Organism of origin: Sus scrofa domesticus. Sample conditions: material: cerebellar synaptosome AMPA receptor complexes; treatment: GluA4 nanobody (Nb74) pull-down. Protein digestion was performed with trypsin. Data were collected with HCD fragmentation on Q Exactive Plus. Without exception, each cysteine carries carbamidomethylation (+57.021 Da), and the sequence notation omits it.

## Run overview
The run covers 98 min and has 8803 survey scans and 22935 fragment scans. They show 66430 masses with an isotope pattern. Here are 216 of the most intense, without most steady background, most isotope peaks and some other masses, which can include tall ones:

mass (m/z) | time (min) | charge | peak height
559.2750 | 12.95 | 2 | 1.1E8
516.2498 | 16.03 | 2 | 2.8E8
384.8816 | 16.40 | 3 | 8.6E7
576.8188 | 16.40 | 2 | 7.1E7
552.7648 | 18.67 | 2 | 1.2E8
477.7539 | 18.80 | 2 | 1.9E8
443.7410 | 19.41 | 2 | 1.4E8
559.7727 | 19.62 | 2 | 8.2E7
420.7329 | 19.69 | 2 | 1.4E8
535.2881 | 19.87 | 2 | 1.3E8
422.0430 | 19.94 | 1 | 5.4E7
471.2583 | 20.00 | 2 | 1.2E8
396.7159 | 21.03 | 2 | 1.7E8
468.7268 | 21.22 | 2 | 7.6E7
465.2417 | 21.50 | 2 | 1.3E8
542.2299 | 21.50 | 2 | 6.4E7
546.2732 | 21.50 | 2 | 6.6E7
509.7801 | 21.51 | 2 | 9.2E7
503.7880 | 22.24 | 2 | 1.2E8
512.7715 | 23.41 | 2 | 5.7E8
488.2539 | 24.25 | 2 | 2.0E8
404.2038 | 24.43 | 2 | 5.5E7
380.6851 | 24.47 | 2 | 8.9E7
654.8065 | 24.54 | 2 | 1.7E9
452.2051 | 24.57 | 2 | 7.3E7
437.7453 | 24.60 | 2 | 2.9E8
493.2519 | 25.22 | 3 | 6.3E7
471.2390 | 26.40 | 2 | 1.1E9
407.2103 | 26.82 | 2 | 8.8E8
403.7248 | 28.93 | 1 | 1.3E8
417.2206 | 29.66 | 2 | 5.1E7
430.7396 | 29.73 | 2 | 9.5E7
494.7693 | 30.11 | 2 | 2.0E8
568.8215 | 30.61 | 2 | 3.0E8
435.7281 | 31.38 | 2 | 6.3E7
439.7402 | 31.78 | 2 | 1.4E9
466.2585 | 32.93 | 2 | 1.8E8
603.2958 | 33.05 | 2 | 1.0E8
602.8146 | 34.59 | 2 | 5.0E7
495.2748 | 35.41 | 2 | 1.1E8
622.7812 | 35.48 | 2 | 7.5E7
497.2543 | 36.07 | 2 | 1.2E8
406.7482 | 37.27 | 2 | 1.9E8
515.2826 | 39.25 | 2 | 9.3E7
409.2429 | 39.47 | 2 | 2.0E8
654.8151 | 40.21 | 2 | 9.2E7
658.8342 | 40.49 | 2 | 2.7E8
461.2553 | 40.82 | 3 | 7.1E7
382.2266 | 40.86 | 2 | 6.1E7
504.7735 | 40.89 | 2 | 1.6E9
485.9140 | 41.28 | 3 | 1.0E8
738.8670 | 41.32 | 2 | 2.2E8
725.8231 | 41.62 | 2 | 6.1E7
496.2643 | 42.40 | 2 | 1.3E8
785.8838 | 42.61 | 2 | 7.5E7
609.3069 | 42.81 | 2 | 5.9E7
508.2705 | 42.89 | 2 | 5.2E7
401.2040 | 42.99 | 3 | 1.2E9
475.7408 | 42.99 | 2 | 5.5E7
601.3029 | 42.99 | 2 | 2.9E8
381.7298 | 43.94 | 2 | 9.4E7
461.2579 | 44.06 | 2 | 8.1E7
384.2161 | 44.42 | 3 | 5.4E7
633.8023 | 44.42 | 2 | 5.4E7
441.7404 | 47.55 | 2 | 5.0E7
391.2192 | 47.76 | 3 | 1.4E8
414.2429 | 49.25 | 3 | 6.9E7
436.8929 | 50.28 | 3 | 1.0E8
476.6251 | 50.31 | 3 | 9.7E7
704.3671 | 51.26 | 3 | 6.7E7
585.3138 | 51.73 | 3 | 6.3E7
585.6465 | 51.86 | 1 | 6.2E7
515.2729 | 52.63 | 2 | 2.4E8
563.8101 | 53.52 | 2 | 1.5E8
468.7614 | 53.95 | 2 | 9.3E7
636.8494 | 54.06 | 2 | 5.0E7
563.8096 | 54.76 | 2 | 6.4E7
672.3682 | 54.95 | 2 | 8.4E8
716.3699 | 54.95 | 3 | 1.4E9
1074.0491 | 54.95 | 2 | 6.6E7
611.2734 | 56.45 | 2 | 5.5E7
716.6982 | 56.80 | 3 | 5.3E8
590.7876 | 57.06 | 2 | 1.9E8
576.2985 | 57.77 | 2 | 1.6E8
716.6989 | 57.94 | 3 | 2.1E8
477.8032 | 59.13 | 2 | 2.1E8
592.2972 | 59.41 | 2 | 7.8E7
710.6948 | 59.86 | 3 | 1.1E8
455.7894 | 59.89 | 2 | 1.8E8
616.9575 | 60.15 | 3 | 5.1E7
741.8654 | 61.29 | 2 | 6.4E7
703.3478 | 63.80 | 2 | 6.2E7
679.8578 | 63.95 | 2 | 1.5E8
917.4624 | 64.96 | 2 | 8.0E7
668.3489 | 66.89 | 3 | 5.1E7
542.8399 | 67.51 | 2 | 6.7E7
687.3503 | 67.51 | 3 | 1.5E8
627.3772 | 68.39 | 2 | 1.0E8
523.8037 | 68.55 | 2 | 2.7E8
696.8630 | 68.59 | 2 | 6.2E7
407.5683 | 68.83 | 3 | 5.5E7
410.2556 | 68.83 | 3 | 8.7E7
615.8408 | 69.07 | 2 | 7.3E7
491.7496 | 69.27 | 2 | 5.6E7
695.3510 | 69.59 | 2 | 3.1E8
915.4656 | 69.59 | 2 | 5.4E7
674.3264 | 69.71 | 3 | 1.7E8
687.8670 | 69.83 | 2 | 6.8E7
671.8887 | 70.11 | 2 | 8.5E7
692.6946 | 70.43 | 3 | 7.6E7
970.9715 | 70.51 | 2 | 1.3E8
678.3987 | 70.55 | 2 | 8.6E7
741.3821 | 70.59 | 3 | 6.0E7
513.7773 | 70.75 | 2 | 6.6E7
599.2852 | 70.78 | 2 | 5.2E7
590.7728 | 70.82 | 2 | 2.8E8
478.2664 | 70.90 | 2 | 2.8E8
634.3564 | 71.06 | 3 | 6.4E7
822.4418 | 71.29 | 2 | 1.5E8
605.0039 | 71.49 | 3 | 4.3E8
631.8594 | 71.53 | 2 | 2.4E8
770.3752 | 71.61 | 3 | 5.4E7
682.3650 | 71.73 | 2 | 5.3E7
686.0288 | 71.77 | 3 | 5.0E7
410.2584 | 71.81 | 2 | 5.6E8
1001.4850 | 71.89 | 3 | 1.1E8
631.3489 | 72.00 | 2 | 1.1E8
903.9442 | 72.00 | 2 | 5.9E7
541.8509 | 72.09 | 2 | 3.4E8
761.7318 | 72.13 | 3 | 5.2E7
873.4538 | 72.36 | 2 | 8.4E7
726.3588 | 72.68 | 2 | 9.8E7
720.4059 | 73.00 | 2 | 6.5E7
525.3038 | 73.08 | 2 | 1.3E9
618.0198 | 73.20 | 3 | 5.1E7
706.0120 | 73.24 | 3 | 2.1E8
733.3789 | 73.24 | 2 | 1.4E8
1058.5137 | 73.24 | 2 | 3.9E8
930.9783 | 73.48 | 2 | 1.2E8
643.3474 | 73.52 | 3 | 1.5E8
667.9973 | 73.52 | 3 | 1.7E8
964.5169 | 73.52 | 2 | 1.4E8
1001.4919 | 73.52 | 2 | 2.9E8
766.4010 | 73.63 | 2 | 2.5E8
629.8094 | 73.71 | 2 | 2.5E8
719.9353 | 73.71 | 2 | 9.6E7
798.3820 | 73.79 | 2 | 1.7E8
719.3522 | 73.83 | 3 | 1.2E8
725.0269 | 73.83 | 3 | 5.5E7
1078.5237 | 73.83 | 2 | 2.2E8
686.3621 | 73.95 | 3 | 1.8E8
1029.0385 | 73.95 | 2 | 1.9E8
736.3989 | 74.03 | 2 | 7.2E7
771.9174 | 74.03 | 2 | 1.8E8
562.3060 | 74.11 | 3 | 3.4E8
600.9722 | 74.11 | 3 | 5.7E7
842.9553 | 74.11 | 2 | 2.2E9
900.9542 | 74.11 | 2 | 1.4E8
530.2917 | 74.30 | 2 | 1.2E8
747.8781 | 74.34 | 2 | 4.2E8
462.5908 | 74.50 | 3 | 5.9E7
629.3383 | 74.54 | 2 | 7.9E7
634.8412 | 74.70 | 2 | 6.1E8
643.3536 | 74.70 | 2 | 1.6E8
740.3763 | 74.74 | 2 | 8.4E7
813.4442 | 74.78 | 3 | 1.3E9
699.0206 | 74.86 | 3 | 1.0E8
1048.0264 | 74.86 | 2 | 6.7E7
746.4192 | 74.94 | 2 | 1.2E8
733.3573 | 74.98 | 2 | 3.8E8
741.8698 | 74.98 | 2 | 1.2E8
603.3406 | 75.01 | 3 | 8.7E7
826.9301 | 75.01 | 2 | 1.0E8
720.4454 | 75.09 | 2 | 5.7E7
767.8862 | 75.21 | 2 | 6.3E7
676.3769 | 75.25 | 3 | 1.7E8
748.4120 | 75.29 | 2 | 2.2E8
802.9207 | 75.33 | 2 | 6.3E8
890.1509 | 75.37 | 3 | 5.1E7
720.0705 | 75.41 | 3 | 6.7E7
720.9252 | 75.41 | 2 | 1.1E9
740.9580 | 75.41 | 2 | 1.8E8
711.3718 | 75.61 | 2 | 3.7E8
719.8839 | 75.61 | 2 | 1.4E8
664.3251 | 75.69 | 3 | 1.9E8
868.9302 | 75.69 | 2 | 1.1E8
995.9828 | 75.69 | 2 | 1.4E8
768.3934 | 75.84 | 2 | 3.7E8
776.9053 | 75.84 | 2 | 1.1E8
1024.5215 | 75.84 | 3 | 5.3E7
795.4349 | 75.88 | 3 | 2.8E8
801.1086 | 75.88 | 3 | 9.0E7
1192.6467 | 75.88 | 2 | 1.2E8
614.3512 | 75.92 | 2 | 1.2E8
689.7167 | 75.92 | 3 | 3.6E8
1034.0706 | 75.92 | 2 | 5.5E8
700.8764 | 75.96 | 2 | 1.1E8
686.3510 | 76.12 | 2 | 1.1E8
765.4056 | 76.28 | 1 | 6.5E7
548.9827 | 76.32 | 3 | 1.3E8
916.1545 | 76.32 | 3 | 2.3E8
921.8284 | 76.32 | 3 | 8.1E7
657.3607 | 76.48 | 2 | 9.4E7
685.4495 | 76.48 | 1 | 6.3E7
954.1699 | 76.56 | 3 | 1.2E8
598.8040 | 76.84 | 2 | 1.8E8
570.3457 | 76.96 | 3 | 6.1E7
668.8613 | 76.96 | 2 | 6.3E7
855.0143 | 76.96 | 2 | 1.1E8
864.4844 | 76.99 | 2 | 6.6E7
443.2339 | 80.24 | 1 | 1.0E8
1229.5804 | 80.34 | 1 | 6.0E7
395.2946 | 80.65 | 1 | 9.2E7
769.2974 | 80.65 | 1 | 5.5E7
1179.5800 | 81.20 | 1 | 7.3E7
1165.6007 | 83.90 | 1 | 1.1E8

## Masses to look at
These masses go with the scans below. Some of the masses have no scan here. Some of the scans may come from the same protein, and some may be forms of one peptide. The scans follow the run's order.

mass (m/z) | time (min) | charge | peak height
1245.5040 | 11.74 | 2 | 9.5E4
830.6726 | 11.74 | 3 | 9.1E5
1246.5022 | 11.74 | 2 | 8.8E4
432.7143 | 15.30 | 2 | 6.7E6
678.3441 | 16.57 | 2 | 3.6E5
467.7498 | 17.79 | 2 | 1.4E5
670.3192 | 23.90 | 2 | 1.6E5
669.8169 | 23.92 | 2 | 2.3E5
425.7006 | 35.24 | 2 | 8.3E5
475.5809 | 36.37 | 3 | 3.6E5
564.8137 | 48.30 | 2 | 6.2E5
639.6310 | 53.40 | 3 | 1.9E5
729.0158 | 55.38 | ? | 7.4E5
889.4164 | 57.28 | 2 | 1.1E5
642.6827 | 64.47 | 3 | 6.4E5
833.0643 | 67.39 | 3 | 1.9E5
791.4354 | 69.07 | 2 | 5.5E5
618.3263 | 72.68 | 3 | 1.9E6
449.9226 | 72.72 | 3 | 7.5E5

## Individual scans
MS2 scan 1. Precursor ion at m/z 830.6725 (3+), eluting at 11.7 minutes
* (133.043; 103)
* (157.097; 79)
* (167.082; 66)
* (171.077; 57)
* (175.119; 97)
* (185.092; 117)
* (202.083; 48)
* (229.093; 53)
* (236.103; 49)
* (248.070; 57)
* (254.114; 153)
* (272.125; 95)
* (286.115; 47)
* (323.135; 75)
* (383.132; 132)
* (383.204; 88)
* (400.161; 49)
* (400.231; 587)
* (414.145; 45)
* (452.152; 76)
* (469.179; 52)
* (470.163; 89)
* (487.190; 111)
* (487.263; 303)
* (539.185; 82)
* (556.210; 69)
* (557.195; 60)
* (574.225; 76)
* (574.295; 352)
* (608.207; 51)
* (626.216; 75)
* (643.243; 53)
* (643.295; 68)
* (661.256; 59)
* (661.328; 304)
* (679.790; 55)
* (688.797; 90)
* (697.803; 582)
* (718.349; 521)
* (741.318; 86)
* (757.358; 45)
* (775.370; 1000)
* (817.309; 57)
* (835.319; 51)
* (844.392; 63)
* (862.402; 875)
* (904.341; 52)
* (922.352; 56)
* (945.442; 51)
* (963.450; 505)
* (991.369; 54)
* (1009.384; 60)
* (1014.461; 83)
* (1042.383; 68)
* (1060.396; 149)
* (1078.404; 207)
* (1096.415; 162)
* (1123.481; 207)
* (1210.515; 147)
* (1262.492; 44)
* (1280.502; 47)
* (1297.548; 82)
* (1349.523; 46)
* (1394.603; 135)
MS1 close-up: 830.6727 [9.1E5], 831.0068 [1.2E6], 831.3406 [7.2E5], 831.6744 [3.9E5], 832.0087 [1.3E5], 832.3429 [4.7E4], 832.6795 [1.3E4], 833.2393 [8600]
Fragment ions:
* 175.119 = y(1)
* 400.231 = y(4)
* 487.263 = y(5)
* 574.295 = y(6)
* 661.328 = y(7)
* 718.349 = y(8)
* 775.370 = y(9)
* 862.402 = y(10)
* 963.450 = y(11)
* 1123.481 = y(12)
* 1210.515 = y(13)
* 1297.548 = y(14)
* 1394.603 = y(15)
* 697.803 = y(15) 2+
* 741.318 = y(16) 2+
* 229.093 = b(4)
* 286.115 = b(5)
* 400.161 = b(6)
* 487.190 = b(7)
* 574.225 = b(8)
* 661.256 = b(9)
* 835.319 = b(11)
* 922.352 = b(12)
* 1009.384 = b(13)
* 1096.415 = b(14)
* 1280.502 = b(16)
* 383.204 = y(4)-NH3
* 757.358 = y(9)-H2O
* 844.392 = y(10)-H2O
* 945.442 = y(11)-H2O
* 688.797 = y(15)-H2O 2+
* 383.132 = b(6)-NH3
* 469.179 = b(7)-H2O
* 470.163 = b(7)-NH3
* 556.210 = b(8)-H2O
* 557.195 = b(8)-NH3
* 643.243 = b(9)-H2O
* 817.309 = b(11)-H2O
* 904.341 = b(12)-H2O
* 991.369 = b(13)-H2O
* 1078.404 = b(14)-H2O
* 1262.492 = b(16)-H2O
* 1349.523 = b(17)-H2O
* 157.097 = internal-SP-CO
* 167.082 = internal-SP-H2O
* 185.092 = internal-SP
* 202.083 = internal-NS
* 248.070 = internal-SC
* 254.114 = internal-SSP-H2O
* 272.125 = internal-SSP
* 133.043 = C(cam) immonium
Top hit: GGGGGNSSSSSSSSPSSCTSGGSSSPGAR [confident]
Protein: Aspartyl/asparaginyl beta-hydroxylase (ASPH, A0A8D0UPP9)

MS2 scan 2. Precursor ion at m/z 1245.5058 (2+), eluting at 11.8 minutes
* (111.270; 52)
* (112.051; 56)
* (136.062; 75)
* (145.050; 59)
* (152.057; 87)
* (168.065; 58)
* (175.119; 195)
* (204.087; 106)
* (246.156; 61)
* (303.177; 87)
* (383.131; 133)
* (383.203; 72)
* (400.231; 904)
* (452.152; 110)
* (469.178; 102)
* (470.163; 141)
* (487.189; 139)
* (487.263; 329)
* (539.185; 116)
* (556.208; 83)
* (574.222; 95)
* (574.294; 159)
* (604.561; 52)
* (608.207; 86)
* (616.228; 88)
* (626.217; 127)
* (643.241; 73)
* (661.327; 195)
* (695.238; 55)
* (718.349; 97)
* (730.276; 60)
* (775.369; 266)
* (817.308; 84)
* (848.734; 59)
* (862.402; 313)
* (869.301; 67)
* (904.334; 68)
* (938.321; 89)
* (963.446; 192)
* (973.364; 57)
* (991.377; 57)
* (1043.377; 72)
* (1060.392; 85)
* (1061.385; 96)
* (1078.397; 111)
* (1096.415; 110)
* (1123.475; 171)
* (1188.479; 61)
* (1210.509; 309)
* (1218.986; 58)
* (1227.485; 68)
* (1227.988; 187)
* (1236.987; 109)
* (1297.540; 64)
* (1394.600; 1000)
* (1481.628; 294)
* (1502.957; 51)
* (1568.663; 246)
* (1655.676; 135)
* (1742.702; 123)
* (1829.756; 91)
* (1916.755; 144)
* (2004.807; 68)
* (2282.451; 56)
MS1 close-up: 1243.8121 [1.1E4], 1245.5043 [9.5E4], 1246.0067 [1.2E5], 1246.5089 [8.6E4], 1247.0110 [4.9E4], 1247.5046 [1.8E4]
Same neutral mass as scan 1, in a different charge state and at about the same time. Recurring here: scan 1's y(8), y(9), y(10), y(11), y(12), y(13), y(14) and y(15).
Fragment ions:
* 175.119 = y(1)
* 246.156 = y(2)
* 303.177 = y(3)
* 400.231 = y(4)
* 487.263 = y(5)
* 574.294 = y(6)
* 661.327 = y(7)
* 718.349 = y(8)
* 775.369 = y(9)
* 862.402 = y(10)
* 963.446 = y(11)
* 1123.475 = y(12)
* 1210.509 = y(13)
* 1297.540 = y(14)
* 1394.600 = y(15)
* 1481.628 = y(16)
* 1568.663 = y(17)
* 1655.676 = y(18)
* 1829.756 = y(20)
* 1188.479 = y(27) 2+
* 487.189 = b(7)
* 574.222 = b(8)
* 1096.415 = b(14)
* 383.203 = y(4)-NH3
* 383.131 = b(6)-NH3
* 469.178 = b(7)-H2O
* 470.163 = b(7)-NH3
* 556.208 = b(8)-H2O
* 643.241 = b(9)-H2O
* 730.276 = b(10)-H2O
* 817.308 = b(11)-H2O
* 904.334 = b(12)-H2O
* 991.377 = b(13)-H2O
* 1078.397 = b(14)-H2O
* 1236.987 = prec-NH3 2+
Top hit: GGGGGNSSSSSSSSPSSCTSGGSSSPGAR [confident]
Protein: Aspartyl/asparaginyl beta-hydroxylase (ASPH, A0A8D0UPP9)

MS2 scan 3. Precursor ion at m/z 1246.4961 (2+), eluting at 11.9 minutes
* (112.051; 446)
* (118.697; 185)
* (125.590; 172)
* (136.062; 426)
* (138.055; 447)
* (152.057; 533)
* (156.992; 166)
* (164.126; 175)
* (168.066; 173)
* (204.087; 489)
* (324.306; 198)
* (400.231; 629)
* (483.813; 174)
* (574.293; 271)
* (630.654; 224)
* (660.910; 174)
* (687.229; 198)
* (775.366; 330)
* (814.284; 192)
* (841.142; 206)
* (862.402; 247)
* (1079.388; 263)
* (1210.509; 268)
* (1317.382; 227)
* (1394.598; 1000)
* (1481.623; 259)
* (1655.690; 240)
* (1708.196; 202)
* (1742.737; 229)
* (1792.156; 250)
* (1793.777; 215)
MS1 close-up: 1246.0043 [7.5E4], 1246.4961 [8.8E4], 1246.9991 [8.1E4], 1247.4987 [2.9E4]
Fragment ions:
* 400.231 = y(4)
* 574.293 = y(6)
* 775.366 = y(9)
* 862.402 = y(10)
* 1210.509 = y(13)
* 1394.598 = y(15)
* 1481.623 = y(16)
* 1655.690 = y(18)
* 1742.737 = y(19)
* 1079.388 = b(14)-H2O
Top hit: GGGGGN(deam)SSSSSSSSPSSCTSGGSSSPGAR at M+1 [fairly confident]
Protein: Aspartyl/asparaginyl beta-hydroxylase (ASPH, A0A8D0UPP9)

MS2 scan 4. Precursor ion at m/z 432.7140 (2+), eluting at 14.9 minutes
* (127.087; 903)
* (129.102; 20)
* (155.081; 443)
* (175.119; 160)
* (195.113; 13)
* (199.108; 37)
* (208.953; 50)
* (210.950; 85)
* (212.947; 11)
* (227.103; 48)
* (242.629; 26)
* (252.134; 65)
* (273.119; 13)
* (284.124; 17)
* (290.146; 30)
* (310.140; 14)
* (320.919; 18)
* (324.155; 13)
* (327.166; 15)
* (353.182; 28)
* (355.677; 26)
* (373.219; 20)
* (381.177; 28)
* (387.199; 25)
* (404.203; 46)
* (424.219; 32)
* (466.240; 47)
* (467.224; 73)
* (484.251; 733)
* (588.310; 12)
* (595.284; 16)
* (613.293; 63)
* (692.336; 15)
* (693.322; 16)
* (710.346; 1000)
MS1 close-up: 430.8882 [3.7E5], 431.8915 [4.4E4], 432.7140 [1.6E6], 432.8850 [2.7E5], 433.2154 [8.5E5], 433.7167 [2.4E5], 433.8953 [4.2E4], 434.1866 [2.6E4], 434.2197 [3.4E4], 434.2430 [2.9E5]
Fragment ions:
* 175.119 = y(1)
* 290.146 = y(2)
* 387.199 = y(3)
* 484.251 = y(4)
* 242.629 = y(4) 2+
* 613.293 = y(5)
* 710.346 = y(6)
* 355.677 = y(6) 2+
* 404.203 = y(7) 2+
* 155.081 = b(2)
* 252.134 = b(3)
* 381.177 = b(4)
* 273.119 = y(2)-NH3
* 466.240 = y(4)-H2O
* 467.224 = y(4)-NH3
* 595.284 = y(5)-H2O
* 692.336 = y(6)-H2O
* 693.322 = y(6)-NH3
* 127.087 = a(2)
* 353.182 = a(4)
* 195.113 = internal-PP
* 199.108 = internal-PE-CO
* 227.103 = internal-PE
* 310.140 = internal-PPD
* 324.155 = internal-PPE
Top hit: GPPEPPDR [confident]
Protein: Gamma-aminobutyric acid type B receptor subunit 1 (GABBR1, A0A8D0TW34)

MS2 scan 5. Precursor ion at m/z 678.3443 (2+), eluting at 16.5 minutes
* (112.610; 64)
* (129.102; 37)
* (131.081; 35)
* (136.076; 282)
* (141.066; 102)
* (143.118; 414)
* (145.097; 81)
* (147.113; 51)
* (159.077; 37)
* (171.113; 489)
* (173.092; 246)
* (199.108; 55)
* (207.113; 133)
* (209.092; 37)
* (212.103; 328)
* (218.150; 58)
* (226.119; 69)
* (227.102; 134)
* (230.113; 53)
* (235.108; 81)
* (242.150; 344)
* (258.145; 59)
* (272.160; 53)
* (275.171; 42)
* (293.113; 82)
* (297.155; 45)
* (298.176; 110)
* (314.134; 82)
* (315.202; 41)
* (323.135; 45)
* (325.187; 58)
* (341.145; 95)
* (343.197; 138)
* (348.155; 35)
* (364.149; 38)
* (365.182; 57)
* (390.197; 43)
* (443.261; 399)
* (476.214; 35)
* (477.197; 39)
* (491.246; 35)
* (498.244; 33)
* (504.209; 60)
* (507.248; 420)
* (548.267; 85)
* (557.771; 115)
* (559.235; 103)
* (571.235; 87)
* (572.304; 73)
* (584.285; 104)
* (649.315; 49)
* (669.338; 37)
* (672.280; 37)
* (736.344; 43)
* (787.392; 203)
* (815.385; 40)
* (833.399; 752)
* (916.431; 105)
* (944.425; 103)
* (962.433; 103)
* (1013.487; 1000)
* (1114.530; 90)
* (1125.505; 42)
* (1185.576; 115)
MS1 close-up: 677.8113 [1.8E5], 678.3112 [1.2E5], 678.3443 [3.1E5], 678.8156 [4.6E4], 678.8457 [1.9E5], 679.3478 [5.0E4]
Fragment ions:
* 147.113 = y(1)
* 218.150 = y(2)
* 443.261 = y(4)
* 572.304 = y(5)
* 787.392 = y(7)
* 916.431 = y(8)
* 1013.487 = y(9)
* 507.248 = y(9) 2+
* 1114.530 = y(10)
* 557.771 = y(10) 2+
* 1185.576 = y(11)
* 171.113 = b(2)
* 242.150 = b(3)
* 343.197 = b(4)
* 129.102 = y(1)-H2O
* 498.244 = y(9)-H2O 2+
* 584.285 = y(11)-H2O 2+
* 325.187 = b(4)-H2O
* 143.118 = a(2)
* 315.202 = a(4)
* 669.338 = prec-H2O 2+
* 145.097 = internal-AT-CO
* 173.092 = internal-AT
* 199.108 = internal-TP
* 209.092 = internal-PE-H2O
* 226.119 = internal-PQ
* 227.102 = internal-PE
* 272.160 = internal-VAT
* 297.155 = internal-PQA
* 314.134 = internal-PES
* 571.235 = internal-PESQE
Top hit: AVATPESQEPQAK [confident]
Protein: MARCKS-related protein (MARCKSL1, A0A4X1W0E6)
Probably co-isolated: GTAYEPSTGTDQK (2+), giving b(2) 159.077, b(3) 230.113, y(2) 275.171, y(3) 390.197, y(4) 491.246, y(5) 548.267, y(6) 649.315, y(7) 736.344, y(8) 833.399, y(10) 1125.505

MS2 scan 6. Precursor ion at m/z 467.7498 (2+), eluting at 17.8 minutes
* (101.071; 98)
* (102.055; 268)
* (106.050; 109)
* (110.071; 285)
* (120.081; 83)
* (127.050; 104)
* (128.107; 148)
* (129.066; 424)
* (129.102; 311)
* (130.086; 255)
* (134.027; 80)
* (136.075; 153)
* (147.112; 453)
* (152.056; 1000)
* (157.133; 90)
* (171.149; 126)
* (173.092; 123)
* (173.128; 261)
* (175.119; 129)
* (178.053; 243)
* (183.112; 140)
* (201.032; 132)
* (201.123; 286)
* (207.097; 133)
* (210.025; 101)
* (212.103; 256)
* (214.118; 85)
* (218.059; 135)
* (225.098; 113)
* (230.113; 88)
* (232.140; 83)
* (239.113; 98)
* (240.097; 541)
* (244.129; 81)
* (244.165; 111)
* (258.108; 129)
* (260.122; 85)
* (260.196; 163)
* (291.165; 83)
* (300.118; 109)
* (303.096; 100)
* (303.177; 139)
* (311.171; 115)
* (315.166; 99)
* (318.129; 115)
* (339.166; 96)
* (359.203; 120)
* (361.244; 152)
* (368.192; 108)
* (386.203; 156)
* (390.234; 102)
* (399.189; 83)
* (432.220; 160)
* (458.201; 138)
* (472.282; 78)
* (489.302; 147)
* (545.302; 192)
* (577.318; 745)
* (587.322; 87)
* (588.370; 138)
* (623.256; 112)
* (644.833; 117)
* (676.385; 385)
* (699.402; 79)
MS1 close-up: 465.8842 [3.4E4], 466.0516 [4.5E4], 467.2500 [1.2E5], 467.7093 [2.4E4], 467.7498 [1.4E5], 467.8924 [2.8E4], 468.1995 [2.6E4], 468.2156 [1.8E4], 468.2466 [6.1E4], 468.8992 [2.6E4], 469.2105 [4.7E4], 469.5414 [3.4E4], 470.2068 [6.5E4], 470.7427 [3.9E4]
Fragment ions:
* 147.112 = y(1)
* 260.196 = y(2)
* 361.244 = y(3)
* 577.318 = y(5)
* 676.385 = y(6)
* 258.108 = b(2)
* 129.102 = y(1)-H2O
* 130.086 = y(1)-NH3
* 240.097 = b(2)-H2O
* 339.166 = b(3)-H2O
* 102.055 = a(1)
* 230.113 = a(2)
* 300.118 = internal-SET-H2O
* 315.166 = internal-QVS
* 318.129 = internal-SET
* 101.071 = Q immonium
Top hit: EQVSETIK at M+1 [confident]
Protein: Microtubule-actin cross-linking factor 1 (A0A4X1VUN3)

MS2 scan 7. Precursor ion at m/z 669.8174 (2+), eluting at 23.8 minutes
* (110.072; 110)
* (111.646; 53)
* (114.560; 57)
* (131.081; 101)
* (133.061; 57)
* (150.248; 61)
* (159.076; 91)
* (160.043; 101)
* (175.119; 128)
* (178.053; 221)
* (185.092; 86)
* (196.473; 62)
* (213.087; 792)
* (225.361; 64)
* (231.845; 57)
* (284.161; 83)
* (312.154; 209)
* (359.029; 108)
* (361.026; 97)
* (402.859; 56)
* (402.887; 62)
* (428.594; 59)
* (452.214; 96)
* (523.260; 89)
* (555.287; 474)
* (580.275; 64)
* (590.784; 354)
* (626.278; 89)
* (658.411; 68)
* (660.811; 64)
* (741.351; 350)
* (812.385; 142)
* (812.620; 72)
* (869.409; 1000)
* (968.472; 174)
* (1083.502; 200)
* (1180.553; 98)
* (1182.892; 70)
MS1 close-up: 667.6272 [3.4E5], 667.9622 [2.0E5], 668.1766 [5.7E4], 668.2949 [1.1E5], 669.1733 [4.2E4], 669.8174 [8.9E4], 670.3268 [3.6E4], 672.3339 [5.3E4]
Fragment ions:
* 175.119 = y(1)
* 555.287 = y(5)
* 741.351 = y(7)
* 812.385 = y(8)
* 869.409 = y(9)
* 968.472 = y(10)
* 1083.502 = y(11)
* 1180.553 = y(12)
* 590.784 = y(12) 2+
* 159.076 = b(2)
* 452.214 = b(5)-H2O
* 580.275 = b(7)-H2O
* 131.081 = a(2)
* 660.811 = prec-H2O 2+
* 185.092 = internal-PD-CO
* 213.087 = internal-PD
* 312.154 = internal-PDV
Top hit: GTPDVGAGEPGPER [confident]
Protein: C-mannosyltransferase DPY19L1 (A0A8D1UIH1)

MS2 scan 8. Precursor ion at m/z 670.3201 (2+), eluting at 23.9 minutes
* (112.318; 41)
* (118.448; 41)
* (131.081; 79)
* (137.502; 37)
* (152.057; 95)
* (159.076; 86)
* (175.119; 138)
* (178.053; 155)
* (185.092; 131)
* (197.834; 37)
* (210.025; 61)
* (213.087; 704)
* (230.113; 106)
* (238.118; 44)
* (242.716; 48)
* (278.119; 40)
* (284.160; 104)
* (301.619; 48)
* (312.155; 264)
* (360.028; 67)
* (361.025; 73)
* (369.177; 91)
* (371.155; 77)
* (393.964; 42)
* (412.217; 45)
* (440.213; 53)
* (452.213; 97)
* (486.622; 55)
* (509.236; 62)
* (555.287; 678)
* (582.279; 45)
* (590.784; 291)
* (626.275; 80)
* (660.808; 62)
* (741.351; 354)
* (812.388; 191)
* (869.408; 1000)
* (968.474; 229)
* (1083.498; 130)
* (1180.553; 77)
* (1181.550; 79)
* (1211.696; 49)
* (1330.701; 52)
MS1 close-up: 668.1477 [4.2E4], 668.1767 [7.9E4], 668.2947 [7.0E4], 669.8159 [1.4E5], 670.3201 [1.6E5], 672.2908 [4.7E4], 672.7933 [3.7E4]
Fragment ions:
* 175.119 = y(1)
* 555.287 = y(5)
* 741.351 = y(7)
* 812.388 = y(8)
* 869.408 = y(9)
* 968.474 = y(10)
* 1083.498 = y(11)
* 1180.553 = y(12)
* 590.784 = y(12) 2+
* 159.076 = b(2)
* 371.155 = b(4)
* 238.118 = b(3)-H2O
* 452.213 = b(5)-H2O
* 509.236 = b(6)-H2O
* 131.081 = a(2)
* 660.808 = prec-H2O 2+
* 185.092 = internal-PD-CO
* 213.087 = internal-PD
* 312.155 = internal-PDV
* 369.177 = internal-PDVG
* 440.213 = internal-PDVGA
* 1181.550 = y(12) 13C
Top hit: GTPDVGAGEPGPER at M+1 [confident]
Protein: C-mannosyltransferase DPY19L1 (A0A8D1UIH1)

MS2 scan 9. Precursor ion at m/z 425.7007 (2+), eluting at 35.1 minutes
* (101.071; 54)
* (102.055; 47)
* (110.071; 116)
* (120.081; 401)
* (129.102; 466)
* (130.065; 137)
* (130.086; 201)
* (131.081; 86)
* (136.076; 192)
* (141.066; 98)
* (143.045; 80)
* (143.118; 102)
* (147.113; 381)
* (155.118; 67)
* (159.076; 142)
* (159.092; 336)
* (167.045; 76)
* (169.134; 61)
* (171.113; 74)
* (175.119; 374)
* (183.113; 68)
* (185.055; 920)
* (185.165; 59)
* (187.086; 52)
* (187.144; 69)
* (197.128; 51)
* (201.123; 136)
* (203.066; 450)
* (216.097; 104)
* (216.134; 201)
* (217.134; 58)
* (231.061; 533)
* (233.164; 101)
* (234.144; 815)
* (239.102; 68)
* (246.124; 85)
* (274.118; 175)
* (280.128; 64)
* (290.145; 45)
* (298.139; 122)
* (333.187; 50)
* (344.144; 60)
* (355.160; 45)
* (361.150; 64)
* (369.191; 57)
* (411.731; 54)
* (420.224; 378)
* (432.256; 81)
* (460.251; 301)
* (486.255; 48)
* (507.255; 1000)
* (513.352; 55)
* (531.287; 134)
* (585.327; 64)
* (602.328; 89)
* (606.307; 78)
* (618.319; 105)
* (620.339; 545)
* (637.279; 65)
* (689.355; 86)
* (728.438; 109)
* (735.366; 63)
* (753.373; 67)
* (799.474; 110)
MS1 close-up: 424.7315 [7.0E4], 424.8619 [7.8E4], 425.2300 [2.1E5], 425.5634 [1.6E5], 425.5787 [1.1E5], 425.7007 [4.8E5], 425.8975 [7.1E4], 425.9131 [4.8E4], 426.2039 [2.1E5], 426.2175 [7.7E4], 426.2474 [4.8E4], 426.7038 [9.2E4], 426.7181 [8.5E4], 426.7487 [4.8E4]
Fragment ions:
* 147.113 = y(1)
* 234.144 = y(2)
* 420.224 = y(3)
* 507.255 = y(4)
* 620.339 = y(5)
* 735.366 = y(6)
* 231.061 = b(2)
* 344.144 = b(3)
* 129.102 = y(1)-H2O
* 130.086 = y(1)-NH3
* 216.134 = y(2)-H2O
* 602.328 = y(5)-H2O
* 203.066 = a(2)
* 183.113 = internal-LS-H2O
* 201.123 = internal-LS
* 246.124 = internal-SW-CO
* 274.118 = internal-SW
* 361.150 = internal-SWS
* 159.092 = W immonium
Top hit: DDLSWSK [confident]
Protein: Gamma-aminobutyric acid type B receptor subunit 1 (GABBR1, A0A8D0TW34)

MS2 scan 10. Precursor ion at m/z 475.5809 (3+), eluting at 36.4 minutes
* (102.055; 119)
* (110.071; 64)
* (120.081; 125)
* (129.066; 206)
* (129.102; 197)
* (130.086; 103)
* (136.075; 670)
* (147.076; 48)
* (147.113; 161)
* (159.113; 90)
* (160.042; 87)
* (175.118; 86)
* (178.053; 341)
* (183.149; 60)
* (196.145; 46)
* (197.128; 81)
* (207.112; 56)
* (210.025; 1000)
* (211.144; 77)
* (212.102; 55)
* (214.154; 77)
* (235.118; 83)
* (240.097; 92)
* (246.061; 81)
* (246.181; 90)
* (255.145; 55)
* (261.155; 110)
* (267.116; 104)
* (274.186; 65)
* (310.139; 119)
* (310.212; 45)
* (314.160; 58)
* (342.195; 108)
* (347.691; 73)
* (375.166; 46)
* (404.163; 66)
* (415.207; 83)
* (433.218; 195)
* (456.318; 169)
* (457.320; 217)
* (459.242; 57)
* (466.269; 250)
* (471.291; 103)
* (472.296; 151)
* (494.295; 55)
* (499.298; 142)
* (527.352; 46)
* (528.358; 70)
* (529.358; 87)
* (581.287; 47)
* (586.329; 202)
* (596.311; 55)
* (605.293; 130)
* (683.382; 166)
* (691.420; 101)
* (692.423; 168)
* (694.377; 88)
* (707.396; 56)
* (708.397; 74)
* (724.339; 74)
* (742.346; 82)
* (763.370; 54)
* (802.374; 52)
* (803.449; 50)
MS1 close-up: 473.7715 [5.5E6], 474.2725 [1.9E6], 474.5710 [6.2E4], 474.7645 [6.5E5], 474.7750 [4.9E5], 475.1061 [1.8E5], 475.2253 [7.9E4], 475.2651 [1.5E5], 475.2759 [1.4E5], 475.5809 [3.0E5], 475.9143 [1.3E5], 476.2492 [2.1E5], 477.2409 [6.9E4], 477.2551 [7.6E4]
Fragment ions:
* 175.118 = y(1)
* 499.298 = y(5)
* 586.329 = y(6)
* 683.382 = y(7)
* 342.195 = y(7) 2+
* 235.118 = b(2)
* 433.218 = b(4)
* 742.346 = b(7)
* 255.145 = y(2)-NH3
* 314.160 = b(3)-H2O
* 415.207 = b(4)-H2O
* 724.339 = b(7)-H2O
* 110.071 = H immonium
Top hit: HPPTPPDPSGGLPR [fairly confident]
Protein: Gamma-aminobutyric acid type B receptor subunit 1 (GABBR1, A0A8D0TW34)

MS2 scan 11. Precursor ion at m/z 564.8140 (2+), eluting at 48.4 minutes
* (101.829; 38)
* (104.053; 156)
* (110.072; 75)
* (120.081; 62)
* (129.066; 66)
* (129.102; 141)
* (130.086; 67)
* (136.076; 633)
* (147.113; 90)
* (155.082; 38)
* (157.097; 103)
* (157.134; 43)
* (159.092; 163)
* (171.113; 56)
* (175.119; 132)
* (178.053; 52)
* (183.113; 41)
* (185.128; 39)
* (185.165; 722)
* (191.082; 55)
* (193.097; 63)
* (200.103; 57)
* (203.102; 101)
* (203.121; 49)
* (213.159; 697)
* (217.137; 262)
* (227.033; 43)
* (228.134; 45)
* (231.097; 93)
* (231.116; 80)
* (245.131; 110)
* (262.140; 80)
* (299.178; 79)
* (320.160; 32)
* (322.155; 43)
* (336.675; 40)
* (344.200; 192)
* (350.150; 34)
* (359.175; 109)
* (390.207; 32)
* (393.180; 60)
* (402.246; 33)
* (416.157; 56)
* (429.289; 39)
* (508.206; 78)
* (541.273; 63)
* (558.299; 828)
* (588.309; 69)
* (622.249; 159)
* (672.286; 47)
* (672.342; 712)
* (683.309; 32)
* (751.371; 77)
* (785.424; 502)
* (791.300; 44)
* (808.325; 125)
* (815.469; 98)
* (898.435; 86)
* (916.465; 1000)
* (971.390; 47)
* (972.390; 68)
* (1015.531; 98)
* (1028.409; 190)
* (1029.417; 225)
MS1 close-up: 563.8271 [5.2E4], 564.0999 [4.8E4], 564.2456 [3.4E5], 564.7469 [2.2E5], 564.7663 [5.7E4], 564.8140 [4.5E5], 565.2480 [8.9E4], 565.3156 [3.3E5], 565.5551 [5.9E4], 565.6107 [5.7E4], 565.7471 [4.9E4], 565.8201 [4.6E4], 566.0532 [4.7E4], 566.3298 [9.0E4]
Fragment ions:
* 175.119 = y(1)
* 390.207 = y(3)
* 558.299 = y(5)
* 672.342 = y(6)
* 336.675 = y(6) 2+
* 785.424 = y(7)
* 916.465 = y(8)
* 1015.531 = y(9)
* 213.159 = b(2)
* 344.200 = b(3)
* 541.273 = y(5)-NH3
* 185.165 = a(2)
* 203.121 = internal-VM-CO
* 217.137 = internal-ML-CO
* 228.134 = internal-LN
* 231.116 = internal-VM
* 245.131 = internal-ML
* 359.175 = internal-MLN
* 104.053 = M immonium
Top hit: IVMLNPANTR [confident]
Protein: Gamma-aminobutyric acid type B receptor subunit 1 (GABBR1, A0A8D0TW34)

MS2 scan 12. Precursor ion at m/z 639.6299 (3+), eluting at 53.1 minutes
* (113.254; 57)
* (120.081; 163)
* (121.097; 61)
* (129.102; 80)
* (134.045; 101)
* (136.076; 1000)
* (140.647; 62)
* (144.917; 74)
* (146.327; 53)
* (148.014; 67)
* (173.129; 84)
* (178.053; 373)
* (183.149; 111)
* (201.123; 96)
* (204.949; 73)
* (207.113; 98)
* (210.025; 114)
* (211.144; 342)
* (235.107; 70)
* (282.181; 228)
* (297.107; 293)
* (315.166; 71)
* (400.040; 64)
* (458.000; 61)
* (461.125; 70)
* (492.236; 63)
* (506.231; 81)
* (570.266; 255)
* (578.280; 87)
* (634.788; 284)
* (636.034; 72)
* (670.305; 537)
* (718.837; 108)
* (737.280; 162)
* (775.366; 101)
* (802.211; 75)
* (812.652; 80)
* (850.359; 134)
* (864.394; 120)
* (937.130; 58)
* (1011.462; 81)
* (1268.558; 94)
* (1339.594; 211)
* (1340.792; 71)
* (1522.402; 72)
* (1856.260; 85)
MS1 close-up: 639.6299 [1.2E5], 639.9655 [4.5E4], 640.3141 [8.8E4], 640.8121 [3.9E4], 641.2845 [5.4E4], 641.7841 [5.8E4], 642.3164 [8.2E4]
Fragment ions:
* 134.045 = y(1)
* 297.107 = y(2)
* 578.280 = y(5)
* 864.394 = b(8)
* 1011.462 = b(9)
* 506.231 = b(9) 2+
* 570.266 = b(10) 2+
* 1268.558 = b(11)
* 634.788 = b(11) 2+
* 1339.594 = b(12)
* 670.305 = b(12) 2+
* 718.837 = b(13) 2+
* 775.366 = b(14) 2+
* 183.149 = internal-PL-CO
* 207.113 = internal-AY-CO
* 211.144 = internal-PL
* 235.107 = internal-AY
* 282.181 = internal-APL
* 120.081 = F immonium
* 136.076 = Y immonium
Top hit: RHPEETGGFQEAPLAYD [fairly confident]
Protein: Gamma-aminobutyric acid type B receptor subunit 1 (GABBR1, A0A8D0TW34)

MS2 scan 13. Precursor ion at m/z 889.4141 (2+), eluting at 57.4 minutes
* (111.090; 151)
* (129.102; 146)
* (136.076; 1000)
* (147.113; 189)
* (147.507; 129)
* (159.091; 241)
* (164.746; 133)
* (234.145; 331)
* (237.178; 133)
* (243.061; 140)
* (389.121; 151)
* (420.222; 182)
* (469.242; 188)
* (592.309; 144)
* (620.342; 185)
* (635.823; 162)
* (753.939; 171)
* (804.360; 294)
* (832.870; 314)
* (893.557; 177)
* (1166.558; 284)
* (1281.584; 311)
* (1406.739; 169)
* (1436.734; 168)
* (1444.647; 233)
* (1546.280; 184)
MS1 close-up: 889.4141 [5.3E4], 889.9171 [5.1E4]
Compared with scan 9, this peptide measures about 927.43 Da heavier. Shared peaks include that scan's y(1), y(2), y(3) and y(5).
Fragment ions:
* 147.113 = y(1)
* 234.145 = y(2)
* 420.222 = y(3)
* 620.342 = y(5)
* 1166.558 = y(10)
* 1281.584 = y(11)
* 1444.647 = y(12)
* 804.360 = y(13) 2+
* 832.870 = y(14) 2+
* 129.102 = y(1)-H2O
* 136.076 = Y immonium
* 159.091 = W immonium
Top hit: IGYYDSTKDDLSWSK [confident]
Protein: Gamma-aminobutyric acid type B receptor subunit 1 (GABBR1, A0A8D0TW34)

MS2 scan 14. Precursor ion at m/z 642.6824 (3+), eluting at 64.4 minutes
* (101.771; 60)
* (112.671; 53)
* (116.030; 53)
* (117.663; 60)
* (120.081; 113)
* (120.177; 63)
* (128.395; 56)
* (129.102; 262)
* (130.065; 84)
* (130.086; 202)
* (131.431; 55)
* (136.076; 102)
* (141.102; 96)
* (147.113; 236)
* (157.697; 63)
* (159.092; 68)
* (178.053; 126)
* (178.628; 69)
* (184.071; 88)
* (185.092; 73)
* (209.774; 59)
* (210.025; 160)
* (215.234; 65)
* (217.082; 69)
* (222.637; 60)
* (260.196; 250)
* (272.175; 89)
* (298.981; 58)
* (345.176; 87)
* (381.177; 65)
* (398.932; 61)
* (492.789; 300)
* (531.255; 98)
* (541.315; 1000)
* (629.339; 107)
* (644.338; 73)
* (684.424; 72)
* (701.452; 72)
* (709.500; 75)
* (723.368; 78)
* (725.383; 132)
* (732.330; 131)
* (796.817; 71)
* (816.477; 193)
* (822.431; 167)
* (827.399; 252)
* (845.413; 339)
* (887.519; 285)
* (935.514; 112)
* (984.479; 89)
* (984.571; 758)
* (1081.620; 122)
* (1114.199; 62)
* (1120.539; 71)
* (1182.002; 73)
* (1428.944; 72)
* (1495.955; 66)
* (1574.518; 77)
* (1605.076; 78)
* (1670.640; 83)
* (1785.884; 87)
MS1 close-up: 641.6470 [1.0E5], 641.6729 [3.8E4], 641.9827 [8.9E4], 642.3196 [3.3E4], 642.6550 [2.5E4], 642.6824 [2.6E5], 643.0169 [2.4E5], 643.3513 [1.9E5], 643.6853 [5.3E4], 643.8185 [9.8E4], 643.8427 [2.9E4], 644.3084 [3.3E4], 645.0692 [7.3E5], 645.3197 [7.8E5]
Fragment ions:
* 147.113 = y(1)
* 260.196 = y(2)
* 701.452 = y(6)
* 816.477 = y(7)
* 887.519 = y(8)
* 984.571 = y(9)
* 492.789 = y(9) 2+
* 1081.620 = y(10)
* 541.315 = y(10) 2+
* 217.082 = b(2)
* 345.176 = b(3)
* 531.255 = b(4)
* 644.338 = b(5)
* 845.413 = b(8)
* 129.102 = y(1)-H2O
* 130.086 = y(1)-NH3
* 684.424 = y(6)-NH3
* 827.399 = b(8)-H2O
* 185.092 = internal-SP
* 381.177 = internal-PPAD
* 159.092 = W immonium
Top hit: TDKWIGGSPPADQTLVIK [confident]
Protein: Gamma-aminobutyric acid type B receptor subunit 1 (GABBR1, A0A8D0TW34)

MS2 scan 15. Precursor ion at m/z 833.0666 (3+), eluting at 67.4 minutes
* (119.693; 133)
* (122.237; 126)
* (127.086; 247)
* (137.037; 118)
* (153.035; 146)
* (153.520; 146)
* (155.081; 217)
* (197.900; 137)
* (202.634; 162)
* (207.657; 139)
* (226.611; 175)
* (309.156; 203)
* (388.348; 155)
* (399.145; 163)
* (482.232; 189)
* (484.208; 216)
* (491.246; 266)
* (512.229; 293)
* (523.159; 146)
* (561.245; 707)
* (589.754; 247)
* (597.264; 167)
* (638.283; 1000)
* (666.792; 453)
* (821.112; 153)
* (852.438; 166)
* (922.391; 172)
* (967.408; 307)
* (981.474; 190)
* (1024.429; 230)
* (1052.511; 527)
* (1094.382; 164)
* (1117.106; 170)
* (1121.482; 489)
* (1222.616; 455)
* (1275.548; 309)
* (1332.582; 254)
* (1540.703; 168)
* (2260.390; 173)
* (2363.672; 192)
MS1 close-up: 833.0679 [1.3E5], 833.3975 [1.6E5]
Fragment ions:
* 482.232 = y(4)
* 597.264 = y(5)
* 967.408 = y(9)
* 484.208 = y(9) 2+
* 1024.429 = y(10)
* 1121.482 = y(11)
* 561.245 = y(11) 2+
* 589.754 = y(12) 2+
* 1275.548 = y(13)
* 638.283 = y(13) 2+
* 1332.582 = y(14)
* 666.792 = y(14) 2+
* 399.145 = b(3)
* 512.229 = b(4)
* 852.438 = b(7)
* 981.474 = b(8)
* 491.246 = b(8) 2+
* 1052.511 = b(9)
* 1222.616 = b(11)
* 127.086 = internal-GP-CO
* 155.081 = internal-GP
* 309.156 = internal-GPGP
Top hit: THCLVLQEALGPGPGPTGDDGYSR [confident]
Protein: Probable thioesterase PNKD (PNKD, A0A4X1ULS3)

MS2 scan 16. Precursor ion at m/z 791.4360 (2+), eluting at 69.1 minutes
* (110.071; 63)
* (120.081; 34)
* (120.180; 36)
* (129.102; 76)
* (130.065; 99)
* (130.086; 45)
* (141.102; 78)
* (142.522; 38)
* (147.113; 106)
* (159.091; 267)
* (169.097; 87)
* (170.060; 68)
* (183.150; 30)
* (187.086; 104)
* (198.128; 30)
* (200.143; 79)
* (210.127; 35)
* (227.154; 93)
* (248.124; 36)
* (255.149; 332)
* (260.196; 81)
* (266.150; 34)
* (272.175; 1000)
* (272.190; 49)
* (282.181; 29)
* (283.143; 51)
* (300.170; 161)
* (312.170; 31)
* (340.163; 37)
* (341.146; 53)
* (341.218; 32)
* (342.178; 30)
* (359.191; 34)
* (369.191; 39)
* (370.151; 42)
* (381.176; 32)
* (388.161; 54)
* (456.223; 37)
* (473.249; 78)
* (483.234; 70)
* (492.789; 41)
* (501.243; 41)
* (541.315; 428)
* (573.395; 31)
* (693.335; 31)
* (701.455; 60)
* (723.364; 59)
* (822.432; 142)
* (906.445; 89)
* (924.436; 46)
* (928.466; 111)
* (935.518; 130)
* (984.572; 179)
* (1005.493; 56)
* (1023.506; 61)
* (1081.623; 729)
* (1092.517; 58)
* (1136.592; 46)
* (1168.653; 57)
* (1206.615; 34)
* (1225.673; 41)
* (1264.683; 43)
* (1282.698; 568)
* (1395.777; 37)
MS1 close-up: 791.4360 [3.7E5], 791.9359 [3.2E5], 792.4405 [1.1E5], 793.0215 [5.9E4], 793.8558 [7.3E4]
Against scan 14, the neutral mass is about 344.17 Da lighter. The peaks in common include that scan's y(1), y(2), y(6), y(9), y(9) 2+, y(10) and y(10) 2+. Moved by the same mass: scan 14's b(5) to 300.170 (b(2) here), b(8) to 501.243 (b(5) here).
Fragment ions:
* 147.113 = y(1)
* 260.196 = y(2)
* 573.395 = y(5)
* 701.455 = y(6)
* 984.572 = y(9)
* 492.789 = y(9) 2+
* 1081.623 = y(10)
* 541.315 = y(10) 2+
* 1168.653 = y(11)
* 1225.673 = y(12)
* 1282.698 = y(13)
* 1395.777 = y(14)
* 300.170 = b(2)
* 501.243 = b(5)
* 129.102 = y(1)-H2O
* 130.086 = y(1)-NH3
* 1264.683 = y(13)-H2O
* 483.234 = b(5)-H2O
* 1092.517 = b(11)-H2O
* 272.175 = a(2)
* 473.249 = a(5)
* 141.102 = internal-PA-CO
* 169.097 = internal-PA
* 266.150 = internal-PPA
* 381.176 = internal-PPAD
* 159.091 = W immonium
Top hit: WIGGSPPADQTLVIK [confident]
Protein: Gamma-aminobutyric acid type B receptor subunit 1 (GABBR1, A0A8D0TW34)

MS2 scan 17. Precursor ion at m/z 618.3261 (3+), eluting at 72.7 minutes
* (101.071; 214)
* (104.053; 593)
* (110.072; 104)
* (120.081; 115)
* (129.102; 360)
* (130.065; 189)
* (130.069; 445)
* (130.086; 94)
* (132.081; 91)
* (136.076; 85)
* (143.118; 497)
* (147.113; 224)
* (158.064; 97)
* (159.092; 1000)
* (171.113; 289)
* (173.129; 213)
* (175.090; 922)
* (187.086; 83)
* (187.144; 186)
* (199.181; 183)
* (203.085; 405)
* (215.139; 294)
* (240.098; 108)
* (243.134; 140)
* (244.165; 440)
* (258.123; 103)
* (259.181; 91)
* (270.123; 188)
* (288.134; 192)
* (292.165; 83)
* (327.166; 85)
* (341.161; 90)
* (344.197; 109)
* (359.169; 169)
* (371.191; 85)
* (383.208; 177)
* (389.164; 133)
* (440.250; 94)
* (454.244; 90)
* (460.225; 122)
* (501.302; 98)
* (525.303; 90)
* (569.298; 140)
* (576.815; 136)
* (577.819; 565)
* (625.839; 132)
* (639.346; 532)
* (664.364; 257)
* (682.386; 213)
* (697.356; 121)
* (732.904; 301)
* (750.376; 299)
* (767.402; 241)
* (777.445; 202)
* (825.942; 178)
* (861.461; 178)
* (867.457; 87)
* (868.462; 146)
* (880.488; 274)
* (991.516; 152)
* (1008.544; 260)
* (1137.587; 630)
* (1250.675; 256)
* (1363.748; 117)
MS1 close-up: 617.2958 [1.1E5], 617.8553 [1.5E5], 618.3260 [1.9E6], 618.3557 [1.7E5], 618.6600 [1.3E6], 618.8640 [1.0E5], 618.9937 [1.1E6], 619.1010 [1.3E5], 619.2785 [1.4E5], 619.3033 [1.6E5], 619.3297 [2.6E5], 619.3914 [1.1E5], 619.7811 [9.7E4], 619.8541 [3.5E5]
Fragment ions:
* 147.113 = y(1)
* 525.303 = y(4)
* 639.346 = y(6)
* 767.402 = y(7)
* 880.488 = y(8)
* 1008.544 = y(9)
* 1137.587 = y(10)
* 569.298 = y(10) 2+
* 1250.675 = y(11)
* 625.839 = y(11) 2+
* 1363.748 = y(12)
* 682.386 = y(12) 2+
* 732.904 = y(13) 2+
* 825.942 = y(14) 2+
* 861.461 = y(15) 2+
* 203.085 = b(2)
* 389.164 = b(3)
* 129.102 = y(1)-H2O
* 130.086 = y(1)-NH3
* 750.376 = y(7)-NH3
* 991.516 = y(9)-NH3
* 175.090 = a(2)
* 187.144 = internal-TL-CO
* 215.139 = internal-TL
* 243.134 = internal-IE
* 258.123 = internal-AW
* 270.123 = internal-WT-H2O
* 288.134 = internal-WT
* 292.165 = internal-YK
* 341.161 = internal-AWT-H2O
* 359.169 = internal-AWT
* 371.191 = internal-IEQ
* 101.071 = Q immonium
* 104.053 = M immonium
* 136.076 = Y immonium
* 159.092 = W immonium
Top hit: MAWTLIEQLQGGSYKK [confident]
Protein: Gamma-aminobutyric acid type B receptor subunit 1 (GABBR1, A0A8D0TW34)

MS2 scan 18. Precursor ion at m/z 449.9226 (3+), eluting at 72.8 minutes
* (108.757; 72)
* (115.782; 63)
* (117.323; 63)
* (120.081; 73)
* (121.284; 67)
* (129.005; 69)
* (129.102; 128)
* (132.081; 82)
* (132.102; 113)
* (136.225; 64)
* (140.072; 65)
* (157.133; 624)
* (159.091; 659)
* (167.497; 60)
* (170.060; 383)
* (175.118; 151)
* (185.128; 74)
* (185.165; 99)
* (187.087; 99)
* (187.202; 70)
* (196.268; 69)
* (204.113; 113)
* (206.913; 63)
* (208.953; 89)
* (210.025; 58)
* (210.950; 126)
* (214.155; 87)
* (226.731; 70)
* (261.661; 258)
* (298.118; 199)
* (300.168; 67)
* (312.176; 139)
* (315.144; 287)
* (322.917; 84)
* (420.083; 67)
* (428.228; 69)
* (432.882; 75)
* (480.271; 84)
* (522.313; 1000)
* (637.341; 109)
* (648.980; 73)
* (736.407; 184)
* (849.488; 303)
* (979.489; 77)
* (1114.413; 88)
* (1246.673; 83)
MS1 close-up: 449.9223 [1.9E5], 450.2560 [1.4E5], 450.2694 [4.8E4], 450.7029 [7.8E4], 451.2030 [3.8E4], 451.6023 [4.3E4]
Fragment ions:
* 175.118 = y(1)
* 312.176 = y(2)
* 522.313 = y(4)
* 261.661 = y(4) 2+
* 637.341 = y(5)
* 736.407 = y(6)
* 849.488 = y(7)
* 185.128 = b(2)
* 480.271 = y(8)-H2O 2+
* 157.133 = a(2)
* 300.168 = internal-IW
* 315.144 = internal-WQ
* 428.228 = internal-IWQ
* 159.091 = W immonium
Top hit: AIWQIVDPLHR [confident]
Protein: Gamma-aminobutyric acid type B receptor subunit 1 (GABBR1, A0A8D0TW34)

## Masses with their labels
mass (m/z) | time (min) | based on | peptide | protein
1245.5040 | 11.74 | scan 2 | GGGGGNSSSSSSSSPSSCTSGGSSSPGAR | ASPH
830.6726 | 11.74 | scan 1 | GGGGGNSSSSSSSSPSSCTSGGSSSPGAR | ASPH
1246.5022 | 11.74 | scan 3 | GGGGGN(deam)SSSSSSSSPSSCTSGGSSSPGAR at M+1 | ASPH
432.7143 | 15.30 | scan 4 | GPPEPPDR | GABBR1
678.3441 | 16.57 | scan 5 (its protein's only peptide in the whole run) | AVATPESQEPQAK | MARCKSL1 (rests on one peptide)
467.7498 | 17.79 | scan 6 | EQVSETIK at M+1 | Microtubule-actin cross-linking factor 1 (A0A4X1VUN3)
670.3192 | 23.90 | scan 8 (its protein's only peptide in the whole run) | GTPDVGAGEPGPER at M+1 | C-mannosyltransferase DPY19L1 (A0A8D1UIH1) (rests on one peptide)
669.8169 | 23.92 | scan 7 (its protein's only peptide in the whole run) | GTPDVGAGEPGPER | C-mannosyltransferase DPY19L1 (A0A8D1UIH1) (rests on one peptide)
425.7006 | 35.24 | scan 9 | DDLSWSK | GABBR1
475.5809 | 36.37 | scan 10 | HPPTPPDPSGGLPR | GABBR1
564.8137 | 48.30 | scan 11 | IVMLNPANTR | GABBR1
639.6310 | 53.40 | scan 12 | RHPEETGGFQEAPLAYD | GABBR1
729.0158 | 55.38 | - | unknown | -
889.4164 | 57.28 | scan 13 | IGYYDSTKDDLSWSK | GABBR1
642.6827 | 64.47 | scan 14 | TDKWIGGSPPADQTLVIK | GABBR1
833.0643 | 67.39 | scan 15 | THCLVLQEALGPGPGPTGDDGYSR | PNKD
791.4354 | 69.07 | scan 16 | WIGGSPPADQTLVIK | GABBR1
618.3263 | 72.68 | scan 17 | MAWTLIEQLQGGSYKK | GABBR1
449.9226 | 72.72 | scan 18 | AIWQIVDPLHR | GABBR1

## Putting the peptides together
- Scans 4, 9, 10, 11, 12, 13, 14, 16, 17 and 18: 10 peptides of Gamma-aminobutyric acid type B receptor subunit 1 (GABBR1, A0A8D0TW34). These scans cover residues 430-439, 459-475, 537-585, 729-739 and 931-952 of its 965 residues.